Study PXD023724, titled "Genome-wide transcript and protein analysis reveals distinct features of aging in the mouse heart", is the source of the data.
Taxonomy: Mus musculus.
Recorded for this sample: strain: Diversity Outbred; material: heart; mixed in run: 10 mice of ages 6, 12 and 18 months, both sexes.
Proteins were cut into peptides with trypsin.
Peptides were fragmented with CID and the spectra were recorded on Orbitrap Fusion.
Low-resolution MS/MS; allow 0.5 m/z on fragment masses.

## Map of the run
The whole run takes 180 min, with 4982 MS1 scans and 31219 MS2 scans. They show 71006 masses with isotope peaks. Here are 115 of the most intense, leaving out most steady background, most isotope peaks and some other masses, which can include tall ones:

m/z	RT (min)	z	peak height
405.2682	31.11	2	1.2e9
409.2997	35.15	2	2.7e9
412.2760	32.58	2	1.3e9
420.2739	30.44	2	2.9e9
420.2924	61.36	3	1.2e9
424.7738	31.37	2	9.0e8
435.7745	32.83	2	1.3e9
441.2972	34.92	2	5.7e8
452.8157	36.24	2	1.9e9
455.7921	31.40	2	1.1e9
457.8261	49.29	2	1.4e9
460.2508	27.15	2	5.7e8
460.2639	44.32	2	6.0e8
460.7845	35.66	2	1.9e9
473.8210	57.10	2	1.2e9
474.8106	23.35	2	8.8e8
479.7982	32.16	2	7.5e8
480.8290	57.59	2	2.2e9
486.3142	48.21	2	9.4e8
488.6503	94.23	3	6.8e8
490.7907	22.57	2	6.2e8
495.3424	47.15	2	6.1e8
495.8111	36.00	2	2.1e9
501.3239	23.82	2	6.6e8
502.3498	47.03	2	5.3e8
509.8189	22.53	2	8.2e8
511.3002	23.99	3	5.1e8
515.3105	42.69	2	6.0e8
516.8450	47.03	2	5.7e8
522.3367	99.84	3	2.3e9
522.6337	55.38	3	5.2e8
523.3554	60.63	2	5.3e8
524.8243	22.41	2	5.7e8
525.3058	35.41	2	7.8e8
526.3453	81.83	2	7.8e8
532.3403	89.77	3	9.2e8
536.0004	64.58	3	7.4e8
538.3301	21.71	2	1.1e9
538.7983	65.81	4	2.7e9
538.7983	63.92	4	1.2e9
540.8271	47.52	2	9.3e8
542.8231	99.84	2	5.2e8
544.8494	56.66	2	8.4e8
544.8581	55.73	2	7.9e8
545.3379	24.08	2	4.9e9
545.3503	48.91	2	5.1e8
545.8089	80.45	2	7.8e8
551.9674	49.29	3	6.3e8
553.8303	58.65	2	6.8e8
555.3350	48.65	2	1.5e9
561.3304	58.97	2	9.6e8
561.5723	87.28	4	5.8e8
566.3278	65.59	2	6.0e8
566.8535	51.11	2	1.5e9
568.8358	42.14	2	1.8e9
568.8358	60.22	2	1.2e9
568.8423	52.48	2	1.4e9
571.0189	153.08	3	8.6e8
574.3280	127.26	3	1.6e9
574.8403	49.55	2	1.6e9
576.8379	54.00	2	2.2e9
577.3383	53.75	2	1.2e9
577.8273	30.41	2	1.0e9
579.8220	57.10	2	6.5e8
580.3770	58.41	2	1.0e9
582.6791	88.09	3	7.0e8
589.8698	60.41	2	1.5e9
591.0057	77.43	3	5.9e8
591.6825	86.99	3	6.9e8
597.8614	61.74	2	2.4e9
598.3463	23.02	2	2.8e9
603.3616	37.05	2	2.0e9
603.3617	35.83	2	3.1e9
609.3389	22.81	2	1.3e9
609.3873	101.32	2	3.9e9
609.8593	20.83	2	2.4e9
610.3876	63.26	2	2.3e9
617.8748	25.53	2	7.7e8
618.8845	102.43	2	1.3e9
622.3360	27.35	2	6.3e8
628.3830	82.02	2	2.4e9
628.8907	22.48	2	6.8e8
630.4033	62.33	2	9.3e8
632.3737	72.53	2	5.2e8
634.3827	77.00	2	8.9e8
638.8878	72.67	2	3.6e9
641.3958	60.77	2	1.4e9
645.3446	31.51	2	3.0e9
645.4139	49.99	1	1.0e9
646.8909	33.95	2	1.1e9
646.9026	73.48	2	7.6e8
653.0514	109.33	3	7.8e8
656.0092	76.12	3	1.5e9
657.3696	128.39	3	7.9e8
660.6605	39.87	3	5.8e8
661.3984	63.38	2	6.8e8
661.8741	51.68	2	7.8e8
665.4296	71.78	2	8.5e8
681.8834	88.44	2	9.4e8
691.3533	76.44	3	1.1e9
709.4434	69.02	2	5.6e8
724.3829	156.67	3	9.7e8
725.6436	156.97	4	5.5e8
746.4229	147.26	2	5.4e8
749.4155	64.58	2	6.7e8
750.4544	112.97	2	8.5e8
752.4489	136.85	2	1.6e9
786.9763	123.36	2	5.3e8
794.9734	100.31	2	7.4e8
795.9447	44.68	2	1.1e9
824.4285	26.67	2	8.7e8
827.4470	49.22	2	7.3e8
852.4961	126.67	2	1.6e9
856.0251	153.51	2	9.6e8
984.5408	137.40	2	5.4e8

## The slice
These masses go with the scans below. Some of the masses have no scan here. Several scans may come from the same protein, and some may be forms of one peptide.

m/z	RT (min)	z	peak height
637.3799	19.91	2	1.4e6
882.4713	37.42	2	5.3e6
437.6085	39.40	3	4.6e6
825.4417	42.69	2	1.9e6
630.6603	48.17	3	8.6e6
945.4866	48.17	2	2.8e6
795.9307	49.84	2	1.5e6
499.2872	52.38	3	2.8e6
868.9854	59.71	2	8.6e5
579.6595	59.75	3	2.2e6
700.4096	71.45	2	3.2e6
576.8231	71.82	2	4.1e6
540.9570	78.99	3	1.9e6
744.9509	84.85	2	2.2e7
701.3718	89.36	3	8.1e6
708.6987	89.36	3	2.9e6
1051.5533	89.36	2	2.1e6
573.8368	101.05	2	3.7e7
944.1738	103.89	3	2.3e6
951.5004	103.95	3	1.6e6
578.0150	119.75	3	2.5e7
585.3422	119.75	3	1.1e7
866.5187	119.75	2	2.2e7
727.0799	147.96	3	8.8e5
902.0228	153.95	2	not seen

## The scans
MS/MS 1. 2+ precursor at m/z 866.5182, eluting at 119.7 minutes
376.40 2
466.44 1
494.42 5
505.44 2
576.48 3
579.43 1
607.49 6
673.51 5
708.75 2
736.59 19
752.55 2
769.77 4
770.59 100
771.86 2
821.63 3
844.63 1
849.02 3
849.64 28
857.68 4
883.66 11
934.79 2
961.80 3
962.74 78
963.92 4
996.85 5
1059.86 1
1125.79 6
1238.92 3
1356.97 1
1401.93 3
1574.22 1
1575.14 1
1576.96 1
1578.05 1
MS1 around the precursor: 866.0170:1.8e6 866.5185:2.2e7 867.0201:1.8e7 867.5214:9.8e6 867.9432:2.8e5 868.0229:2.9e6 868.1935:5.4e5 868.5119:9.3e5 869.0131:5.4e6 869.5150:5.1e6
Peak identities: 376.40 (y1 +K(+229.16)); 505.44 (y2 +E); 576.48 (y3 +A); 673.51 (y4 +P); 770.59 (y5 +P); 883.66 (y6 +L); 996.85 (y7 +L); 1125.79 (y8 +E); 1238.92 (y9 +I); 1401.93 (y10 +Y); 494.42 (b2 +(+229.16)-TY); 607.49 (b3 +I); 736.59 (b4 +E); 849.64 (b5 +L); 962.74 (b6 +L); 1356.97 (b10); 752.55 (y5-H2O); 466.44 (a2); 821.63 (a5); 934.79 (a6); 857.68 (precursor-H2O^2); 963.92 (b6 13C)
Best hit: (+229.16)-TYIELLPPAEK(+229.16)
Confidence: near certain, 99%
Source protein: Isoform 3 of Sorbin and SH3 domain-containing protein 1 (Sorbs1, Q62417-3) (or a close relative)

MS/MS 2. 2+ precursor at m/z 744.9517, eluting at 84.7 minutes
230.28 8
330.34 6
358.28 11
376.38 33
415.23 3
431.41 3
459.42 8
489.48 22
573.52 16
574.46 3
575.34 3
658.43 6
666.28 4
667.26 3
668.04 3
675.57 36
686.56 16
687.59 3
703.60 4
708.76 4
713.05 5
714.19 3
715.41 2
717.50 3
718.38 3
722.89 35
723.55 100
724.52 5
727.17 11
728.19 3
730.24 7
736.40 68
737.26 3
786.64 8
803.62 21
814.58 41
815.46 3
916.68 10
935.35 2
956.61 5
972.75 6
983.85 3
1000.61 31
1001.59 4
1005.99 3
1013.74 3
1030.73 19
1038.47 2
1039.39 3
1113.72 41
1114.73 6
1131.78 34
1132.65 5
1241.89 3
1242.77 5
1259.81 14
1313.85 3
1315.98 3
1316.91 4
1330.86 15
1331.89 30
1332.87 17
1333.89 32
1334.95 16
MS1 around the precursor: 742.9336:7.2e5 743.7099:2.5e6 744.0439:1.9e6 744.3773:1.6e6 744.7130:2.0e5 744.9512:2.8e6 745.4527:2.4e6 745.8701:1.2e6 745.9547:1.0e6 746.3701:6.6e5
Peak identities: 376.38 (y1 +K(+229.16)); 489.48 (y2 +I); 675.57 (y3 +W); 803.62 (y4 +Q); 916.68 (y5 +L); 1030.73 (y6 +N); 1131.78 (y7 +T); 358.28 (b1 +(+229.16)-Q); 459.42 (b2 +T); 573.52 (b3 +N); 686.56 (b4 +L); 814.58 (b5 +Q); 1000.61 (b6 +W); 1113.72 (b7 +I); 1013.74 (y6-NH3); 330.34 (a1); 431.41 (a2); 972.75 (a6); 786.64 (y4-NH3 or a5); 736.40 (precursor-H2O^2); 574.46 (b3 13C); 687.59 (b4 13C); 815.46 (b5 13C); 1001.59 (b6 13C); 1132.65 (y7 13C)
Best hit: (+229.16)-QTNLQWIK(+229.16)
Confidence: near certain, 99%
Source protein: Dystrophin (Dmd, P11531)

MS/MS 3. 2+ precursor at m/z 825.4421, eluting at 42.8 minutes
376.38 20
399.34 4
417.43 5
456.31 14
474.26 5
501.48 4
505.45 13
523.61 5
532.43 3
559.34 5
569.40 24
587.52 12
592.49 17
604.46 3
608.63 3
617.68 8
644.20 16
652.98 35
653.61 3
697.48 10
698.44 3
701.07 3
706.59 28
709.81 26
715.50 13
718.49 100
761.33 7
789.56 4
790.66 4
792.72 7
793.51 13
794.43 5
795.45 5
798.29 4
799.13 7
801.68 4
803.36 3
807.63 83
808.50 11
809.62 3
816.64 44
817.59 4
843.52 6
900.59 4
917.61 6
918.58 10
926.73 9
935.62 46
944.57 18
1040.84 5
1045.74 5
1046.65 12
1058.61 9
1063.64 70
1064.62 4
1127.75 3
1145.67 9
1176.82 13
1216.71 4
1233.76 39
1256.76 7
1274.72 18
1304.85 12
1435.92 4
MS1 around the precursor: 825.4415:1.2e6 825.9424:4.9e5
Peak identities: 376.38 (y1 +K(+229.16)); 505.45 (y2 +E); 592.49 (y3 +S); 706.59 (y4 +N); 807.63 (y5 +T); 935.62 (y6 +Q); 1063.64 (y7 +Q); 532.43 (y7^2); 1176.82 (y8 +L); 1233.76 (y9 +G); 617.68 (y9^2); 1304.85 (y10 +A); 652.98 (y10^2); 1435.92 (y11 +M); 718.49 (y11^2); 417.43 (b4); 474.26 (b5 +G); 587.52 (b6 +L); 715.50 (b7 +Q); 843.52 (b8 +Q); 944.57 (b9 +T); 1058.61 (b10 +N); 1145.67 (b11 +S); 1274.72 (b12 +E); 789.56 (y5-H2O); 917.61 (y6-H2O); 918.58 (y6-NH3); 1045.74 (y7-H2O); 1046.65 (y7-NH3); 1216.71 (y9-NH3); 644.20 (y10-H2O^2); 399.34 (b4-H2O); 456.31 (b5-H2O); 569.40 (b6-H2O); 697.48 (b7-H2O); 926.73 (b9-H2O); 1127.75 (b11-H2O); 1256.76 (b12-H2O); 816.64 (precursor-H2O^2); 808.50 (y5 13C); 1064.62 (y7 13C)
Best hit: TIMAGLQQTNSEK(+229.16)
Confidence: near certain, 99%
Source protein: Dystrophin (Dmd, P11531)

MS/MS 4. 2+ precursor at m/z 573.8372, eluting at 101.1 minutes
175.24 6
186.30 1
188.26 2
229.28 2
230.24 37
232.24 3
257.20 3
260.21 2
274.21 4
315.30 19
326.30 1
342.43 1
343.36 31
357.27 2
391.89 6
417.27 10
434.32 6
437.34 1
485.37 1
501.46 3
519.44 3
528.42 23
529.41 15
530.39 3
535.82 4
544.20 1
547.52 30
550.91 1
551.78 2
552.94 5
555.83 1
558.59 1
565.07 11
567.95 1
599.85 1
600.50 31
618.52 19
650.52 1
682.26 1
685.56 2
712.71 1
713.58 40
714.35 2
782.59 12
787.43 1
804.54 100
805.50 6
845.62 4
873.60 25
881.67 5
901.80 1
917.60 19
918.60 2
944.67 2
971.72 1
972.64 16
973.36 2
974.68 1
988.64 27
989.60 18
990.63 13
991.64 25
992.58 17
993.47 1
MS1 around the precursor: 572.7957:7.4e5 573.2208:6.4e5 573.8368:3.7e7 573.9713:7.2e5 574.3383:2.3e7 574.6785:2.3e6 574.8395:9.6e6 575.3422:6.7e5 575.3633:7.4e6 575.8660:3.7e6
Peak identities: 175.24 (y1 +R); 274.21 (y2 +V); 434.32 (y3 +C(+57.02)); 547.52 (y4 +I); 618.52 (y5 +A); 804.54 (y6 +W); 343.36 (b1 +(+229.16)-I); 529.41 (b2 +W); 600.50 (b3 +A); 713.58 (b4 +I); 873.60 (b5 +C(+57.02)); 972.64 (b6 +V); 257.20 (y2-NH3); 417.27 (y3-NH3); 315.30 (a1); 501.46 (a2); 845.62 (a5); 944.67 (a6); 565.07 (precursor-H2O^2); 805.50 (y6 13C)
Best hit: (+229.16)-IWAIC(+57.02)VR
Confidence: near certain, 99%
Source protein: Carnitine O-palmitoyltransferase 1, muscle isoform (Cpt1b, Q924X2)

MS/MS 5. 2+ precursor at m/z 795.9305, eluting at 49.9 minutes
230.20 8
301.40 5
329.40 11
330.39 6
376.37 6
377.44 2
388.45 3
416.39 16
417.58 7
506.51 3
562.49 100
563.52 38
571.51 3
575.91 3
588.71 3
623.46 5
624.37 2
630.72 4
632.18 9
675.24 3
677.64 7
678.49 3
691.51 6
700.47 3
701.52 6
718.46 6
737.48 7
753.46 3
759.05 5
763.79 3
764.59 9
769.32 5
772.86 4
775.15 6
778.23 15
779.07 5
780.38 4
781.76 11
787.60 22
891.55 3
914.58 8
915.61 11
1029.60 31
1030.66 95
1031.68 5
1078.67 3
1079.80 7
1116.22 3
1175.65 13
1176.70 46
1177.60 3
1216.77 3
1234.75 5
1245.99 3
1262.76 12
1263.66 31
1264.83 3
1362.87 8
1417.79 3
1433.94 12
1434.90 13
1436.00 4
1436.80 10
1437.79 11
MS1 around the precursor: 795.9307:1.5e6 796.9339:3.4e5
Peak identities: 376.37 (y1 +K(+229.16)); 562.49 (y2 +W); 1078.67 (y7); 1175.65 (y8 +P); 1262.76 (y9 +S); 632.18 (y9^2); 329.40 (b1 +(+229.16)-V); 416.39 (b2 +S); 914.58 (b7); 1029.60 (b8 +D); 301.40 (a1); 388.45 (a2); 563.52 (y2 13C)
Best hit: (+229.16)-VSPGSQEDWK(+229.16)
Confidence: near certain, 98%
Source protein: Synaptopodin-2 (Synpo2, E9Q1U2)

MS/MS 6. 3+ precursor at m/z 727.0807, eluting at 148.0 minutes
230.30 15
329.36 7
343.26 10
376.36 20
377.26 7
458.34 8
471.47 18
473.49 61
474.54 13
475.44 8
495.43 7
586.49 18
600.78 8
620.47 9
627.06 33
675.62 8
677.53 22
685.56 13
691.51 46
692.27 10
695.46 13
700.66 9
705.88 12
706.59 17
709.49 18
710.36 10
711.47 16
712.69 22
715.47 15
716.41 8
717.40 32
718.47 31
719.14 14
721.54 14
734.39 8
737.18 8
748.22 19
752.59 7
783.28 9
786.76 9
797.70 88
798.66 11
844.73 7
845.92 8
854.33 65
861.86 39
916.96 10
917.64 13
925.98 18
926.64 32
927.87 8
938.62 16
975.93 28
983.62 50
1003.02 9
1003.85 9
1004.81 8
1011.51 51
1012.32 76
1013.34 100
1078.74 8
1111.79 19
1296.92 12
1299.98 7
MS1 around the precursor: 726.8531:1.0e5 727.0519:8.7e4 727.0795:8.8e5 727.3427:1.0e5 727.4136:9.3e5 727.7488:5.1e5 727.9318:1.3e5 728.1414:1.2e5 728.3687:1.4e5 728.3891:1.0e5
Peak identities: 376.36 (y1 +K(+229.16)); 473.49 (y2 +P); 586.49 (y3 +I); 685.56 (y4 +V); 343.26 (y4^2); 1078.74 (y7 +E(+21.98)EI); 675.62 (y10^2 +TGI); 861.86 (y14^2); 925.98 (y15^2 +E); 329.36 (b1 +(+229.16)-V); 458.34 (b2 +E); 717.40 (b5 +GSD); 627.06 (b10^2); 691.51 (b11^2 +E); 748.22 (b12^2 +I); 797.70 (b13^2 +V); 854.33 (b14^2 +I); 721.54 (precursor-H2O^3); 377.26 (y1 13C); 474.54 (y2 13C)
Best hit: (+229.16)-VEGSDITGIEEIVIPK(+229.16) and a sodium ion in place of a proton (+21.982 Da), position not fixed by the fragments
Confidence: very likely, 90%
Source protein: Small ribosomal subunit protein mS39 (Ptcd3, Q14C51)

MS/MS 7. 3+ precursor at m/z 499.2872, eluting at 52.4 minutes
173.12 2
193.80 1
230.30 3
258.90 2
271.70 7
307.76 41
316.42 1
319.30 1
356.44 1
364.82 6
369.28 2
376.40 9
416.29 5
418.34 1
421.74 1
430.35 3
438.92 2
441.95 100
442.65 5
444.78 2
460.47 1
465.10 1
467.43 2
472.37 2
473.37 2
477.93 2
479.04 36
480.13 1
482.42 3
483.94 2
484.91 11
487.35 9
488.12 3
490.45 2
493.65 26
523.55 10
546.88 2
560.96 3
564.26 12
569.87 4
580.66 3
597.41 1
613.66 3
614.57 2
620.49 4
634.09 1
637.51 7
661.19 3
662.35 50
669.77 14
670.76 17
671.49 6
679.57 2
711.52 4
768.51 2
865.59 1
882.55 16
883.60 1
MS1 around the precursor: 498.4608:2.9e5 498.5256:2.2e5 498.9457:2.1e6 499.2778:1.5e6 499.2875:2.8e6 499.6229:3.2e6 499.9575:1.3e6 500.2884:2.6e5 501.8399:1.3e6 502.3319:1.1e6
Peak identities: 376.40 (y1 +K(+229.16)); 523.55 (y2 +F); 637.51 (y3 +N); 768.51 (y4 +M); 882.55 (y5 +N); 441.95 (y5^2); 307.76 (b3^2 +(+229.16)-RLD); 364.82 (b4^2 +N); 430.35 (b5^2 +M); 487.35 (b6^2 +N); 560.96 (b7^2 +F); 620.49 (y3-NH3); 490.45 (y6-H2O^2); 482.42 (b2-NH3); 711.52 (b4-NH3); 493.65 (precursor-H2O^3); 883.60 (y5 13C)
Best hit: (+229.16)-RLDNMNFK(+229.16)
Confidence: near certain, 99%
Source protein: Dystrophin (Dmd, P11531)

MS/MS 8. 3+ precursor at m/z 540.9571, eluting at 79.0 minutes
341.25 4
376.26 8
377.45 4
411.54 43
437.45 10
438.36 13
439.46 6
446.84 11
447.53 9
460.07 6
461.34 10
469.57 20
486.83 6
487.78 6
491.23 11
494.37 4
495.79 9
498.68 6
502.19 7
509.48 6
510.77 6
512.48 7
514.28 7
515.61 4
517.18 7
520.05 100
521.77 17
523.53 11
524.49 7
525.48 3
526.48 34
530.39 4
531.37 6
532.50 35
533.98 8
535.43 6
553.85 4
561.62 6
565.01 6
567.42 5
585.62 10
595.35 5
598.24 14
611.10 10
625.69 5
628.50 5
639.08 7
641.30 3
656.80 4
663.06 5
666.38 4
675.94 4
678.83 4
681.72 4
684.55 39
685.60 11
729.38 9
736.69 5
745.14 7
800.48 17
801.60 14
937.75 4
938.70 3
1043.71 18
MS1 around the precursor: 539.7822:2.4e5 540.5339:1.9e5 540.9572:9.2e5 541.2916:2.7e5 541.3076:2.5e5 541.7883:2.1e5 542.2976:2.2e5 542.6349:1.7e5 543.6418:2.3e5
Peak identities: 729.38 (y5); 800.48 (y6 +A); 469.57 (y7^2 +H); 684.55 (b5); 411.54 (b6^2 +H); 446.84 (b7^2 +A); 512.48 (b8^2 +M); 567.42 (b4-H2O); 685.60 (b5 13C)
Best hit: (+229.16)-LGNAVHAMIM(+15.99)YR
Confidence: very likely, 85%
Could also be: (+229.16)-LGNAVHAM(+15.99)IMYR (long shot, 10%)
Same sequence; the site is what is uncertain.
Source protein: Carnitine O-palmitoyltransferase 1, muscle isoform (Cpt1b, Q924X2)

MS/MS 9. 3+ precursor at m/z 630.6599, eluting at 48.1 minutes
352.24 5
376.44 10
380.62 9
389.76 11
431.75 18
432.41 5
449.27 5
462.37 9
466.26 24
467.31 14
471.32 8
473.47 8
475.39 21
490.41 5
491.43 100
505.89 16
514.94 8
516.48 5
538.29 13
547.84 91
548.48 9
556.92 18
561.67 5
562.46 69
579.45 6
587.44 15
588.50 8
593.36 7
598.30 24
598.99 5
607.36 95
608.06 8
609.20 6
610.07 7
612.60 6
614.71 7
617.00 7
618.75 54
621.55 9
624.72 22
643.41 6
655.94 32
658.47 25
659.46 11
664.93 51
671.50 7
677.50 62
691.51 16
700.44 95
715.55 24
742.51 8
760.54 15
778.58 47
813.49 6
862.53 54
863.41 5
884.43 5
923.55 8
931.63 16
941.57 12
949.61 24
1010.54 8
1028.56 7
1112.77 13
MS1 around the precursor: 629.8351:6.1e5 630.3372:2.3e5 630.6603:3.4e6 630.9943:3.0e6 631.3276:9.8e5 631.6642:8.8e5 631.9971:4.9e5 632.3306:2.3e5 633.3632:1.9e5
Peak identities: 376.44 (y1 +K(+229.16)); 491.43 (y2 +N(+0.98)); 562.46 (y3 +A); 677.50 (y4 +D); 778.58 (y5 +T); 941.57 (y6 +Y); 471.32 (y6^2); 1028.56 (y7 +S); 514.94 (y7^2); 617.00 (y9^2 +GF); 516.48 (b3 +(+229.16)-TGQ); 587.44 (b4 +A); 658.47 (b5 +A); 715.55 (b6 +G); 862.53 (b7 +F); 431.75 (b7^2); 949.61 (b8 +S); 475.39 (b8^2); 1112.77 (b9 +Y); 556.92 (b9^2); 607.36 (b10^2 +T); 664.93 (b11^2 +D); 700.44 (b12^2 +A); 473.47 (y2-H2O); 760.54 (y5-H2O); 923.55 (y6-H2O); 579.45 (y8-H2O^2); 643.41 (y10-H2O^2); 931.63 (b8-H2O); 547.84 (b9-H2O^2); 655.94 (b11-H2O^2); 691.51 (b12-H2O^2); 863.41 (b7 13C)
Best hit: (+229.16)-TGQAAGFSYTDAN(+0.98)K(+229.16)
Confidence: near certain, 98%
Source protein: Cytochrome c, somatic (Cycs, P62897)

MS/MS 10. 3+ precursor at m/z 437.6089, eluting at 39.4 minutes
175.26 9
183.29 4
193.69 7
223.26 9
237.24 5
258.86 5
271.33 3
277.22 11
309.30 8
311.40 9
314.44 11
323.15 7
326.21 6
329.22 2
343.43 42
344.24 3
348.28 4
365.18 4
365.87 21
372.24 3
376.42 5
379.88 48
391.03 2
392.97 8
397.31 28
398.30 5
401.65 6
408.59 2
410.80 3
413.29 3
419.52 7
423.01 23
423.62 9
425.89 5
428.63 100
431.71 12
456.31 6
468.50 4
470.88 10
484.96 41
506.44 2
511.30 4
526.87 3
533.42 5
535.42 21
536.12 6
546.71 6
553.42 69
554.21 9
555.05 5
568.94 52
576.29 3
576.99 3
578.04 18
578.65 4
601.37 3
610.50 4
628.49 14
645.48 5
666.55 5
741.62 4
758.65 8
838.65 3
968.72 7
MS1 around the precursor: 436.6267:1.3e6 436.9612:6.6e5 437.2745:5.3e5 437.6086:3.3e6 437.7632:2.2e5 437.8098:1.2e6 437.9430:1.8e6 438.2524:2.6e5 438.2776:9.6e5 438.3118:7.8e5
Peak identities: 175.26 (y1 +R); 343.43 (y3 +PA); 553.42 (y5 +PL); 277.22 (y5^2); 666.55 (y6 +L); 838.65 (y8 +AT); 645.48 (b4); 758.65 (b5 +L); 379.88 (b5^2); 428.63 (b6^2 +P); 968.72 (b7 +L); 484.96 (b7^2); 533.42 (b8^2 +P); 568.94 (b9^2 +A); 628.49 (b4-NH3); 431.71 (precursor-H2O^3)
Best hit: (+229.16)-RSATLPLPAR
Confidence: near certain, 99%
Source protein: Isoform 3 of Sorbin and SH3 domain-containing protein 1 (Sorbs1, Q62417-3) (or a close relative)

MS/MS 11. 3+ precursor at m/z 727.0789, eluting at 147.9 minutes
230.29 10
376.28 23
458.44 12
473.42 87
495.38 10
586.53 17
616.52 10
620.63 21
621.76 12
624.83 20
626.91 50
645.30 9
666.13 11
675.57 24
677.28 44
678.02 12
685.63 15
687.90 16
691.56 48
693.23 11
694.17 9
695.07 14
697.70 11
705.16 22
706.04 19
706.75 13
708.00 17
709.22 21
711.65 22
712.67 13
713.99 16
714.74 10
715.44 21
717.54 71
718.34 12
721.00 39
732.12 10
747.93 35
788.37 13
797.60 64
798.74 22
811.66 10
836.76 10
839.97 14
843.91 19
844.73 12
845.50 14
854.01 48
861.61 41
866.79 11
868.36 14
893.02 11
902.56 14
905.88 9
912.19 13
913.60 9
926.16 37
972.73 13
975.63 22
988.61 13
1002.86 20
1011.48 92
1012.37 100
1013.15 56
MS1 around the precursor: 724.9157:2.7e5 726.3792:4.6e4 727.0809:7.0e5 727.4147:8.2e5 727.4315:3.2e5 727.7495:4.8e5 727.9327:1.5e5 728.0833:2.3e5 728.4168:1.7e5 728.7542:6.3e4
Same precursor as scan 6 and at about the same time. Shared peaks include that scan's b14^2, y1, y2, y3, y4, y10^2, y14^2 and y15^2.
Peak identities: 376.28 (y1 +K(+229.16)); 473.42 (y2 +P); 586.53 (y3 +I); 685.63 (y4 +V); 675.57 (y10^2); 732.12 (y11^2 +I); 861.61 (y14^2 +GSD); 926.16 (y15^2 +E); 458.44 (b2 +(+229.16)-VE); 717.54 (b5 +GSD); 988.61 (b8 +ITG); 626.91 (b10^2 +IE(+21.98)); 691.56 (b11^2 +E); 747.93 (b12^2 +I); 797.60 (b13^2 +V); 854.01 (b14^2 +I); 902.56 (b15^2 +P); 913.60 (b7-H2O)
Best hit: (+229.16)-VEGSDITGIEEIVIPK(+229.16) plus a sodium ion in place of a proton (+21.982 Da), site not determined
Confidence: very likely, 90%
Source protein: Small ribosomal subunit protein mS39 (Ptcd3, Q14C51)

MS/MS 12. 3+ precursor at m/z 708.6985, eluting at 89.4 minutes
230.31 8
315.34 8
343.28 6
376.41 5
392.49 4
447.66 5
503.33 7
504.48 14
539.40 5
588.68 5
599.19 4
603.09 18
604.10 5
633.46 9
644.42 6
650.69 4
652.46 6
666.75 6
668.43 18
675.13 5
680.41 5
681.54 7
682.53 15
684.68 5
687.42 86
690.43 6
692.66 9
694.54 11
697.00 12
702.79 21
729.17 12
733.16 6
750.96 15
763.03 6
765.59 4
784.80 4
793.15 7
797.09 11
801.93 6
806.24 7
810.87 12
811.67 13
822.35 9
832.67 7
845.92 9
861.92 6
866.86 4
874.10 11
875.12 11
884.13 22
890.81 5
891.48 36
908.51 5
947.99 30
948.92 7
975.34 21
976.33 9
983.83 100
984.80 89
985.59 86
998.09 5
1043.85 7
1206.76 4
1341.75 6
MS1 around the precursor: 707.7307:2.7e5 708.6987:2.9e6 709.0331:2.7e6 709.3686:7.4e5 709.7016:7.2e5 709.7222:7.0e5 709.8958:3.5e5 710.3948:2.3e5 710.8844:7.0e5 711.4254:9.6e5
Peak identities: 376.41 (y1 +K(+229.16)); 504.48 (y2 +Q); 633.46 (y3 +E); 680.41 (y9^2); 811.67 (y11^2 +YV); 891.48 (y12^2 +C(+57.02)); 343.28 (b1 +(+229.16)-L); 503.33 (b2 +C(+57.02)); 765.59 (b4 +YV); 822.35 (b5 +G); 682.53 (b9^2); 810.87 (b11^2 +QE); 1341.75 (y9-H2O); 315.34 (a1); 702.79 (precursor-H2O^3)
Best hit: (+229.16)-LC(+57.02)YVGYNIEQEQK(+229.16) and a sodium ion in place of a proton (+21.982 Da), position not fixed by the fragments
Confidence: very likely, 90%
Source protein: Actin-related protein 2 (Actr2, P61161)

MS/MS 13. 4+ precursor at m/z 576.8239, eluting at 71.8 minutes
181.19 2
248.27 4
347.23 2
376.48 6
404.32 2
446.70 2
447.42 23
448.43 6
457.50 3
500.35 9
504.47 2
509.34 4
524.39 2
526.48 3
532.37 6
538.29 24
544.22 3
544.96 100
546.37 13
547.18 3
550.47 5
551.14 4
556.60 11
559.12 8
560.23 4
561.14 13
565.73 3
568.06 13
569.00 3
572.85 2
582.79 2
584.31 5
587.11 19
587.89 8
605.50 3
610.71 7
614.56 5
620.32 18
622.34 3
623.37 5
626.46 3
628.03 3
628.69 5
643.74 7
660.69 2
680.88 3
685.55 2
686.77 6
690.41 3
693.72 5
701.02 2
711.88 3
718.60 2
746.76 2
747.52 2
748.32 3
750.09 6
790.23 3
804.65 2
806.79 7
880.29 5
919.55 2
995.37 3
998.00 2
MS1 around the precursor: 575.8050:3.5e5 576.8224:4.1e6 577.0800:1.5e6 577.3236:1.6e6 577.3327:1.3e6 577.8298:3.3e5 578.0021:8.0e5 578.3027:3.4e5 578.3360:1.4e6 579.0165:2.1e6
Peak identities: nothing assigned
Best hit: no peptide assigned

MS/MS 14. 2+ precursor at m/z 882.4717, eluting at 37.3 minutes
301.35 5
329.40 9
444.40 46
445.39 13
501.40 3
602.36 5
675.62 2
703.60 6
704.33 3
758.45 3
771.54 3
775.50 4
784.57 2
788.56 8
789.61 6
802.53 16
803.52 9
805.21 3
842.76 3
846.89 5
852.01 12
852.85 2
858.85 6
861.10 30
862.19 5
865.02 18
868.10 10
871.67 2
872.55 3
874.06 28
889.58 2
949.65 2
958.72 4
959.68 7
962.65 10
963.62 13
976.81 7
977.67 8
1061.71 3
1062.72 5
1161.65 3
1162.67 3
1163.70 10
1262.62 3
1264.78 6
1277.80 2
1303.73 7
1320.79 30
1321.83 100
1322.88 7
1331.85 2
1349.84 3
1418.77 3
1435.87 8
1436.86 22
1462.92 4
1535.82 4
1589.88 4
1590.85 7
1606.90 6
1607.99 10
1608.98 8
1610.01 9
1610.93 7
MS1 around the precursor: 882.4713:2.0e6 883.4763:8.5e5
Peak identities: 788.56 (y7); 962.65 (y9 +SS); 1061.71 (y10 +V); 1320.79 (y13 +GTT); 1435.87 (y14 +N(+0.98)); 329.40 (b1 +(+229.16)-V); 444.40 (b2 +N(+0.98)); 501.40 (b3 +G); 602.36 (b4 +T); 703.60 (b5 +T); 802.53 (b6 +V); 889.58 (b7 +S); 1589.88 (b14); 771.54 (y7-NH3); 1303.73 (y13-NH3); 1418.77 (y14-NH3); 784.57 (b6-H2O); 871.67 (b7-H2O); 872.55 (b7-NH3); 958.72 (b8-H2O); 959.68 (b8-NH3); 1331.85 (b12-NH3); 301.35 (a1); 675.62 (a5); 445.39 (b2 13C); 803.52 (b6 13C)
Best hit: (+229.16)-VN(+0.98)GTTVSSPSTSLQR
Confidence: near certain, 99%
Source protein: Dystrophin (Dmd, P11531)

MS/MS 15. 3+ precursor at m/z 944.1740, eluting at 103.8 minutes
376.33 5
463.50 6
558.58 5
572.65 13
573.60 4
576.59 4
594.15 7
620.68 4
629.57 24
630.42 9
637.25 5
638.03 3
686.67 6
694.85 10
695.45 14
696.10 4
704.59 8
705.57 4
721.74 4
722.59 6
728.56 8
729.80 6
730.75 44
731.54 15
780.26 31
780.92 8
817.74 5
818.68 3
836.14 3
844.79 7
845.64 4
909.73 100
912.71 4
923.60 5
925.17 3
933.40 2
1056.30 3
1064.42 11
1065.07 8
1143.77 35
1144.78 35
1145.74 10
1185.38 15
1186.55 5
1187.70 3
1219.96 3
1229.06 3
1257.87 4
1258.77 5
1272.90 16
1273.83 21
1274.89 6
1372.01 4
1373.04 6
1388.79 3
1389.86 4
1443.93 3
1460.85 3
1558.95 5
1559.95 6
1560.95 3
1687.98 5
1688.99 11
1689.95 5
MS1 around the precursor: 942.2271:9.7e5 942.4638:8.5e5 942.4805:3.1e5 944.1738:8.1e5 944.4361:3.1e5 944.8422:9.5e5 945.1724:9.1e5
Peak identities: 376.33 (y1 +K(+229.16)); 463.50 (y2 +S); 576.59 (y3 +L); 704.59 (y4 +Q); 817.74 (y5 +I); 1143.77 (y8 +PTQ); 572.65 (y8^2); 1272.90 (y9 +E); 1372.01 (y10 +V); 728.56 (b5); 1257.87 (b11); 629.57 (b11^2); 1388.79 (b12 +M); 694.85 (b12^2); 730.75 (b13^2 +A); 1558.95 (b14 +V); 780.26 (b14^2); 1687.98 (b15 +E); 844.79 (b15^2); 1064.42 (b19^2); 705.57 (y4 13C); 1559.95 (b14 13C)
Best hit: (+229.16)-QAEGLSENGAAMAVEPTQIQLSK(+229.16)
Confidence: near certain, 99%
Source protein: Dystrophin (Dmd, P11531)

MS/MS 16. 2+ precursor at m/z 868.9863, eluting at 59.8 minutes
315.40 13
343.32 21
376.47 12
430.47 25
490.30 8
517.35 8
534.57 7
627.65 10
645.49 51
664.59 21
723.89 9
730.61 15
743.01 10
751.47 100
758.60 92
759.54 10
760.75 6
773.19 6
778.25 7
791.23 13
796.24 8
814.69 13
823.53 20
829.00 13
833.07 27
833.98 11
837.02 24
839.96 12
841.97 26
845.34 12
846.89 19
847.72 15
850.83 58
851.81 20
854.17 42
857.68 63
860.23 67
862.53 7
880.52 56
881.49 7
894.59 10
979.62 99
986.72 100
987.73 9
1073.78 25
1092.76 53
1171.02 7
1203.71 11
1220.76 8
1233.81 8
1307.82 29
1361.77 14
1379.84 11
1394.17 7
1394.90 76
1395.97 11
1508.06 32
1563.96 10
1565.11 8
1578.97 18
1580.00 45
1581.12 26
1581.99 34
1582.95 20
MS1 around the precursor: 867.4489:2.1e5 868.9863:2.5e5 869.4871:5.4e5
Peak identities: 376.47 (y1 +K(+229.16)); 664.59 (y3 +C(+57.02)Q); 751.47 (y4 +S); 880.52 (y5 +E); 979.62 (y6 +V); 490.30 (y6^2); 1092.76 (y7 +L); 1220.76 (y8 +Q); 1307.82 (y9 +S); 1394.90 (y10 +S); 343.32 (b1 +(+229.16)-L); 430.47 (b2 +S); 517.35 (b3 +S); 645.49 (b4 +Q); 758.60 (b5 +L); 857.68 (b6 +V); 986.72 (b7 +E); 1073.78 (b8 +S); 1233.81 (b9 +C(+57.02)); 1361.77 (b10 +Q); 862.53 (y5-H2O); 1203.71 (y8-NH3); 627.65 (b4-H2O); 315.40 (a1); 730.61 (a5); 860.23 (precursor-H2O^2); 759.54 (b5 13C); 881.49 (y5 13C); 987.73 (b7 13C); 1395.97 (y10 13C)
Best hit: (+229.16)-LSSQLVESC(+57.02)QK(+229.16)
Confidence: near certain, 99%
Source protein: Dystrophin (Dmd, P11531)

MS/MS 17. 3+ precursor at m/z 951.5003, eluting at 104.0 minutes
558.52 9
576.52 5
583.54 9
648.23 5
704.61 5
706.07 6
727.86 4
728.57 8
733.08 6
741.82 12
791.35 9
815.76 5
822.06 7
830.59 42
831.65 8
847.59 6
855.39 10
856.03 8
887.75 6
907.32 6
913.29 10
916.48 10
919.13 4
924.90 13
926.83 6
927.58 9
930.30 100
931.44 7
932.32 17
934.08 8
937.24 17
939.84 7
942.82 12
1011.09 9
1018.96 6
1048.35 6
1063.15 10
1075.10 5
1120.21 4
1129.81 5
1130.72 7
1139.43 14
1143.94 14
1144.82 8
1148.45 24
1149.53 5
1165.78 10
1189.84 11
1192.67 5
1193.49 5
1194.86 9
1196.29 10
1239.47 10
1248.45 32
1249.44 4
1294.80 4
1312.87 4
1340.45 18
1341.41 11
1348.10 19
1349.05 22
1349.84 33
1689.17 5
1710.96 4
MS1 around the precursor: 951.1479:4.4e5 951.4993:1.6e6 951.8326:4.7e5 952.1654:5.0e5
Peak identities: 576.52 (y3 +LSK(+229.16)); 704.61 (y4 +Q); 1143.94 (y8); 1294.80 (y9 +E(+21.98)); 733.08 (y11^2 +AV); 1063.15 (y18^2); 1148.45 (y20^2 +GL); 1248.45 (y22^2 +AE); 728.57 (b5); 855.39 (b15^2); 1075.10 (b19^2); 916.48 (a7); 927.58 (y6-H2O or b7-NH3); 1139.43 (b20^2 or y20-H2O^2); 1144.82 (y8 13C)
Best hit: (+229.16)-QAEGLSENGAAMAVEPTQIQLSK(+229.16) + a sodium ion in place of a proton (+21.982 Da) (site open)
Confidence: toss-up, 40%
Source protein: Dystrophin (Dmd, P11531), if the peptide is right

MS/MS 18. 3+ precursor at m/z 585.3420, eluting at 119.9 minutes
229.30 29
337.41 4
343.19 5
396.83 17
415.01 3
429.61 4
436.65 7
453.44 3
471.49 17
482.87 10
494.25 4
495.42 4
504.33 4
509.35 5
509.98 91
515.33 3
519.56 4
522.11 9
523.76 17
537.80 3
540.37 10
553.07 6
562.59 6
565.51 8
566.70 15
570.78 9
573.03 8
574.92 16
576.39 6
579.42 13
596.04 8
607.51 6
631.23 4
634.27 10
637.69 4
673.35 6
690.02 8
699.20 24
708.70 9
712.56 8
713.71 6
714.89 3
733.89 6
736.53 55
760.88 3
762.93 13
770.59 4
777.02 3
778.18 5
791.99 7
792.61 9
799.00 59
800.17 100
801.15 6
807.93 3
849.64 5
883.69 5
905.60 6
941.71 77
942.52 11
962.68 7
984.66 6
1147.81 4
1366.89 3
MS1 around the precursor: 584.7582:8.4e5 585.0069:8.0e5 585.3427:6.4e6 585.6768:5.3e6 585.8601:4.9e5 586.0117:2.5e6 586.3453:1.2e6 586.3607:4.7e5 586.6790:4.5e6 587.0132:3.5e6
Peak identities: nothing assigned
Best hit: unknown

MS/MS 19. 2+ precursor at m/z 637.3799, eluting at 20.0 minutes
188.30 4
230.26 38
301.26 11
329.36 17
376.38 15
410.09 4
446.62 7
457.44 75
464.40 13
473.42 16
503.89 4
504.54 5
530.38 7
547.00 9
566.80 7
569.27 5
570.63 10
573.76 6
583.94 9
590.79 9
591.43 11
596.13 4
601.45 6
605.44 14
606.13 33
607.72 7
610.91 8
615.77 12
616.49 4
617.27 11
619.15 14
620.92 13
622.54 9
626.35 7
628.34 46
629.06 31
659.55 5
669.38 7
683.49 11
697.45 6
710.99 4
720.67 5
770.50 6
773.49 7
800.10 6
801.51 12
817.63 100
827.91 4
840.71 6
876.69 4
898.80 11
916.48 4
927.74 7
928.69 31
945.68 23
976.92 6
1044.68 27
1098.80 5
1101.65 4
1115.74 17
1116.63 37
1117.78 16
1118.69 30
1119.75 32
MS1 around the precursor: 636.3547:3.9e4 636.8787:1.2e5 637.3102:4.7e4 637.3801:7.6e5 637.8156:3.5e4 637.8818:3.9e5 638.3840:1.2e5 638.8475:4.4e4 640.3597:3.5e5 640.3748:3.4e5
Peak identities: 376.38 (y1 +K(+229.16)); 504.54 (y2 +Q); 591.43 (y3 +S); 720.67 (y4 +E); 817.63 (y5 +P); 945.68 (y6 +Q); 473.42 (y6^2); 329.36 (b1 +(+229.16)-V); 457.44 (b2 +Q); 683.49 (b4 +PE); 770.50 (b5 +S); 927.74 (y6-H2O); 464.40 (y6-H2O^2); 301.26 (a1); 628.34 (precursor-H2O^2)
Best hit: (+229.16)-VQPESQK(+229.16)
Confidence: near certain, 99%
Source protein: Synaptic vesicular amine transporter (Slc18a2, Q8BRU6)

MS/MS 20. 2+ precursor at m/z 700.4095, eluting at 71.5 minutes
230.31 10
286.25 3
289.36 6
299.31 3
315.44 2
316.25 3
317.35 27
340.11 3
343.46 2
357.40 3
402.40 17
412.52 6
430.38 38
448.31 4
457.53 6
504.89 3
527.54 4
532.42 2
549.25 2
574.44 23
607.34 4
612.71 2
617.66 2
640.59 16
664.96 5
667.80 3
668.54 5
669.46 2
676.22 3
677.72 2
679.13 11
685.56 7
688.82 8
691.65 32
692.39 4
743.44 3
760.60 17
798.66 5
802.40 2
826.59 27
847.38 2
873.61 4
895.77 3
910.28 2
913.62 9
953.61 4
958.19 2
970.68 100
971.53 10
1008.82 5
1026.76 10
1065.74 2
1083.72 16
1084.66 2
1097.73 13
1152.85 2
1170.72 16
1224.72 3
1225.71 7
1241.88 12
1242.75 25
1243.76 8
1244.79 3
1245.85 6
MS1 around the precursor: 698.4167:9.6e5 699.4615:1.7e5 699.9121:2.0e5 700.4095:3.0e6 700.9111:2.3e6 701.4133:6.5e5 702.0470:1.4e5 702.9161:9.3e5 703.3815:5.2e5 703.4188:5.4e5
Peak identities: 574.44 (y5); 760.60 (y7 +GE); 873.61 (y8 +I); 970.68 (y9 +P); 1083.72 (y10 +L); 317.35 (b1 +(+229.16)-S); 430.38 (b2 +L); 527.54 (b3 +P); 640.59 (b4 +I); 826.59 (b6 +GE); 913.62 (b7 +S); 1026.76 (b8 +L); 1097.73 (b9 +A); 1225.71 (b10 +Q); 286.25 (y2-NH3); 685.56 (y6-H2O); 743.44 (y7-NH3); 953.61 (y9-NH3); 1065.74 (y10-H2O); 412.52 (b2-H2O); 1008.82 (b8-H2O); 289.36 (a1); 402.40 (a2); 798.66 (a6); 691.65 (precursor-H2O^2); 971.53 (y9 13C); 1084.66 (y10 13C)
Best hit: (+229.16)-SLPIGESLAQR
Confidence: near certain, 99%
Source protein: Small ribosomal subunit protein mS39 (Ptcd3, Q14C51)

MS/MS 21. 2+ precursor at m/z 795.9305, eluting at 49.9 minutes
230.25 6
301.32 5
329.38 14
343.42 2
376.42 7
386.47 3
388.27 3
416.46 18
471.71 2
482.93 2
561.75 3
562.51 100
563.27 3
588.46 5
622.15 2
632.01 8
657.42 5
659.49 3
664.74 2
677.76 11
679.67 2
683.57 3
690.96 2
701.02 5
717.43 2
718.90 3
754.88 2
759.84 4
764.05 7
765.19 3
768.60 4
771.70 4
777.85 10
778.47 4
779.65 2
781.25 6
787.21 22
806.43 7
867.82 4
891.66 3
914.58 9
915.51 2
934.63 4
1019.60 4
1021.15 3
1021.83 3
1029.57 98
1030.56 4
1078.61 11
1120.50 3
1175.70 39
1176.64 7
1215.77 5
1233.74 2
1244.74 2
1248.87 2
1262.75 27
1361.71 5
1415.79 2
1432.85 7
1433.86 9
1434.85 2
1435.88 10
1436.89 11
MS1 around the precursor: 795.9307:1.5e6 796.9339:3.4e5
The same precursor as scan 5 and at about the same time. Shared peaks include scan 5's b7, b8, y1, y2, y7, y8, y9 and y9^2.
Peak identities: 376.42 (y1 +K(+229.16)); 562.51 (y2 +W); 806.43 (y4 +ED); 934.63 (y5 +Q); 1078.61 (y7 +GS); 1175.70 (y8 +P); 588.46 (y8^2); 1262.75 (y9 +S); 632.01 (y9^2); 329.38 (b1 +(+229.16)-V); 416.46 (b2 +S); 657.42 (b5 +PGS); 914.58 (b7 +QE); 1029.57 (b8 +D); 1215.77 (b9 +W); 659.49 (y3-H2O); 1244.74 (y9-H2O); 768.60 (b6-NH3); 301.32 (a1); 787.21 (precursor-H2O^2); 915.51 (b7 13C); 1030.56 (b8 13C); 1176.64 (y8 13C)
Best hit: (+229.16)-VSPGSQEDWK(+229.16)
Confidence: near certain, 99%
Source protein: Synaptopodin-2 (Synpo2, E9Q1U2)

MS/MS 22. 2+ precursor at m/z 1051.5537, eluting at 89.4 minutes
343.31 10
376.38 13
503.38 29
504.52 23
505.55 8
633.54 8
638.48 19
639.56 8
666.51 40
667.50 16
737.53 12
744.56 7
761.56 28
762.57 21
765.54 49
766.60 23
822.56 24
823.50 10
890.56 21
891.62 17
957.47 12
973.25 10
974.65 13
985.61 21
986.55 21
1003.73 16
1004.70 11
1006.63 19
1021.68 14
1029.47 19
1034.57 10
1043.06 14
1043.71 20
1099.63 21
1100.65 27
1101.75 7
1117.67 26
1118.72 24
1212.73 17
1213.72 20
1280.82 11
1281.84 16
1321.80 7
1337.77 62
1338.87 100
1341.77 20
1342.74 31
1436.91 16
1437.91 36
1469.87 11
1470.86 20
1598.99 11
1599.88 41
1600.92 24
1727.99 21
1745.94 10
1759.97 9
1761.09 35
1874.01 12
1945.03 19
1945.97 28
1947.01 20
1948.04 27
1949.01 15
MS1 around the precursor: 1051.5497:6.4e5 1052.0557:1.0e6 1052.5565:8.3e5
Relative to scan 12, this peptide measures about 21.98 Da lighter. Shared peaks include that scan's b1, b2, b4, b5, y1 and y3.
Peak identities: 376.38 (y1 +K(+229.16)); 633.54 (y3 +EQ); 761.56 (y4 +Q); 890.56 (y5 +E); 1003.73 (y6 +I); 1117.67 (y7 +N); 1280.82 (y8 +Y); 1337.77 (y9 +G); 1436.91 (y10 +V); 1599.88 (y11 +Y); 1759.97 (y12 +C(+57.02)); 343.31 (b1 +(+229.16)-L); 503.38 (b2 +C(+57.02)); 666.51 (b3 +Y); 765.54 (b4 +V); 822.56 (b5 +G); 985.61 (b6 +Y); 1099.63 (b7 +N); 1212.73 (b8 +I); 1341.77 (b9 +E); 1469.87 (b10 +Q); 1598.99 (b11 +E); 744.56 (y4-NH3); 986.55 (y6-NH3); 1100.65 (y7-NH3); 638.48 (a3); 737.53 (a4); 667.50 (b3 13C); 766.60 (b4 13C); 823.50 (b5 13C); 1004.70 (y6 13C); 1101.75 (y7-NH3 13C); 1118.72 (y7 13C); 1600.92 (y11 13C)
Best hit: (+229.16)-LC(+57.02)YVGYNIEQEQK(+229.16)
Confidence: near certain, 99%
Source protein: Actin-related protein 2 (Actr2, P61161)

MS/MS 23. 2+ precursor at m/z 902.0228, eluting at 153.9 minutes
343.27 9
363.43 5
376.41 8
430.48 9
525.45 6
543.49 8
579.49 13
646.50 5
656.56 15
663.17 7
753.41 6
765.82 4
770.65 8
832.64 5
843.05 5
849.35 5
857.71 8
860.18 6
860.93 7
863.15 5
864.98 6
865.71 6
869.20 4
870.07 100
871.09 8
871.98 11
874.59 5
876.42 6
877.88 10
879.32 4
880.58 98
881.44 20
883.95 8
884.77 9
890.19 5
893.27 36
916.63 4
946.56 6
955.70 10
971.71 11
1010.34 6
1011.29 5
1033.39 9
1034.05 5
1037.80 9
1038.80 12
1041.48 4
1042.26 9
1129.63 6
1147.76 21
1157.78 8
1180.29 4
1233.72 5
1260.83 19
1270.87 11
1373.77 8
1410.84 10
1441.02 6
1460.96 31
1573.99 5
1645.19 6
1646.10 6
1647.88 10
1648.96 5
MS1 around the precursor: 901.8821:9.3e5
Peak identities: 363.43 (y3 +TSR); 646.50 (y6 +IAV); 832.64 (y7 +W); 946.56 (y8 +N); 1147.76 (y10 +NS); 1260.83 (y11 +L); 1373.77 (y12 +L); 1460.96 (y13 +S); 343.27 (b1 +(+229.16)-L); 430.48 (b2 +S); 543.49 (b3 +L); 656.56 (b4 +L); 770.65 (b5 +N); 857.71 (b6 +S); 971.71 (b7 +N); 1157.78 (b8 +W); 1270.87 (b9 +I); 1441.02 (b11 +AV); 1129.63 (y10-H2O); 525.45 (b3-H2O); 893.27 (precursor-H2O^2)
Best hit: (+229.16)-LSLLNSNWIAVTSR
Confidence: near certain, 99%
Source protein: Dystrophin (Dmd, P11531)

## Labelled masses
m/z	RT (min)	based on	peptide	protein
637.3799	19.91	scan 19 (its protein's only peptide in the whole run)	(+229.16)-VQPESQK(+229.16)	Slc18a2 (rests on one peptide)
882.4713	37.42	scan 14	(+229.16)-VN(+0.98)GTTVSSPSTSLQR	Dmd
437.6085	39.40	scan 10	(+229.16)-RSATLPLPAR	Sorbs1 (or a close relative)
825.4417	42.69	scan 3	TIMAGLQQTNSEK(+229.16)	Dmd
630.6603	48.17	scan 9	(+229.16)-TGQAAGFSYTDAN(+0.98)K(+229.16)	Cycs
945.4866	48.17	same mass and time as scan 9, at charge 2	(+229.16)-TGQAAGFSYTDAN(+0.98)K(+229.16)	Cycs
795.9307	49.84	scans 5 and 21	(+229.16)-VSPGSQEDWK(+229.16)	Synpo2
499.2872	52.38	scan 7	(+229.16)-RLDNMNFK(+229.16)	Dmd
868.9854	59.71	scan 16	(+229.16)-LSSQLVESC(+57.02)QK(+229.16)	Dmd
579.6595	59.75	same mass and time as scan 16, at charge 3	(+229.16)-LSSQLVESC(+57.02)QK(+229.16)	Dmd
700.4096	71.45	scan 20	(+229.16)-SLPIGESLAQR	Ptcd3
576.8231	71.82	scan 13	unlabelled	-
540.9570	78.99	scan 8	(+229.16)-LGNAVHAMIM(+15.99)YR (site uncertain)	Cpt1b
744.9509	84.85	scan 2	(+229.16)-QTNLQWIK(+229.16)	Dmd
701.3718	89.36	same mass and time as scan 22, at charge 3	(+229.16)-LC(+57.02)YVGYNIEQEQK(+229.16)	Actr2
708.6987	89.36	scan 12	(+229.16)-LC(+57.02)YVGYNIEQEQK(+229.16) + a sodium ion in place of a proton (+21.982 Da) (site open)	Actr2
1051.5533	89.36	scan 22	(+229.16)-LC(+57.02)YVGYNIEQEQK(+229.16)	Actr2
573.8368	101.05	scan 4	(+229.16)-IWAIC(+57.02)VR	Cpt1b
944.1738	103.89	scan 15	(+229.16)-QAEGLSENGAAMAVEPTQIQLSK(+229.16)	Dmd
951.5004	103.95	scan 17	(+229.16)-QAEGLSENGAAMAVEPTQIQLSK(+229.16) with a sodium ion in place of a proton (+21.982 Da) (unlocalised) (only a guess)	Dmd, if the peptide is right
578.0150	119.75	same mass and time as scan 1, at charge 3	(+229.16)-TYIELLPPAEK(+229.16)	Sorbs1 (or a close relative)
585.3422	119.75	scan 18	unlabelled	-
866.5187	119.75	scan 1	(+229.16)-TYIELLPPAEK(+229.16)	Sorbs1 (or a close relative)
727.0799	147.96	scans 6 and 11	(+229.16)-VEGSDITGIEEIVIPK(+229.16) plus a sodium ion in place of a proton (+21.982 Da), site not determined	Ptcd3
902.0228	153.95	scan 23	(+229.16)-LSLLNSNWIAVTSR	Dmd

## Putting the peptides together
- Scans 1 and 10: 2 peptides of Isoform 3 of Sorbin and SH3 domain-containing protein 1 (Sorbs1, Q62417-3). These scans cover residues 274-283 and 535-545 of its 724 residues. Each could also come from a close relative.
- Scans 2, 3, 7, 14, 15, 16 and 23: 7 peptides of Dystrophin (Dmd, P11531). These scans cover residues 126-138, 1034-1044, 1655-1668, 1934-1956, 2297-2304, 2771-2778 and 3599-3613 of its 3678 residues. Scan 17 may belong here too.
- Scans 4 and 8: 2 peptides of Carnitine O-palmitoyltransferase 1, muscle isoform (Cpt1b, Q924X2). These scans cover residues 151-157 and 274-285 of its 772 residues.
- Scans 6, 11 and 20: 2 peptides of Small ribosomal subunit protein mS39 (Ptcd3, Q14C51). These scans cover residues 47-62 and 638-648 of its 685 residues.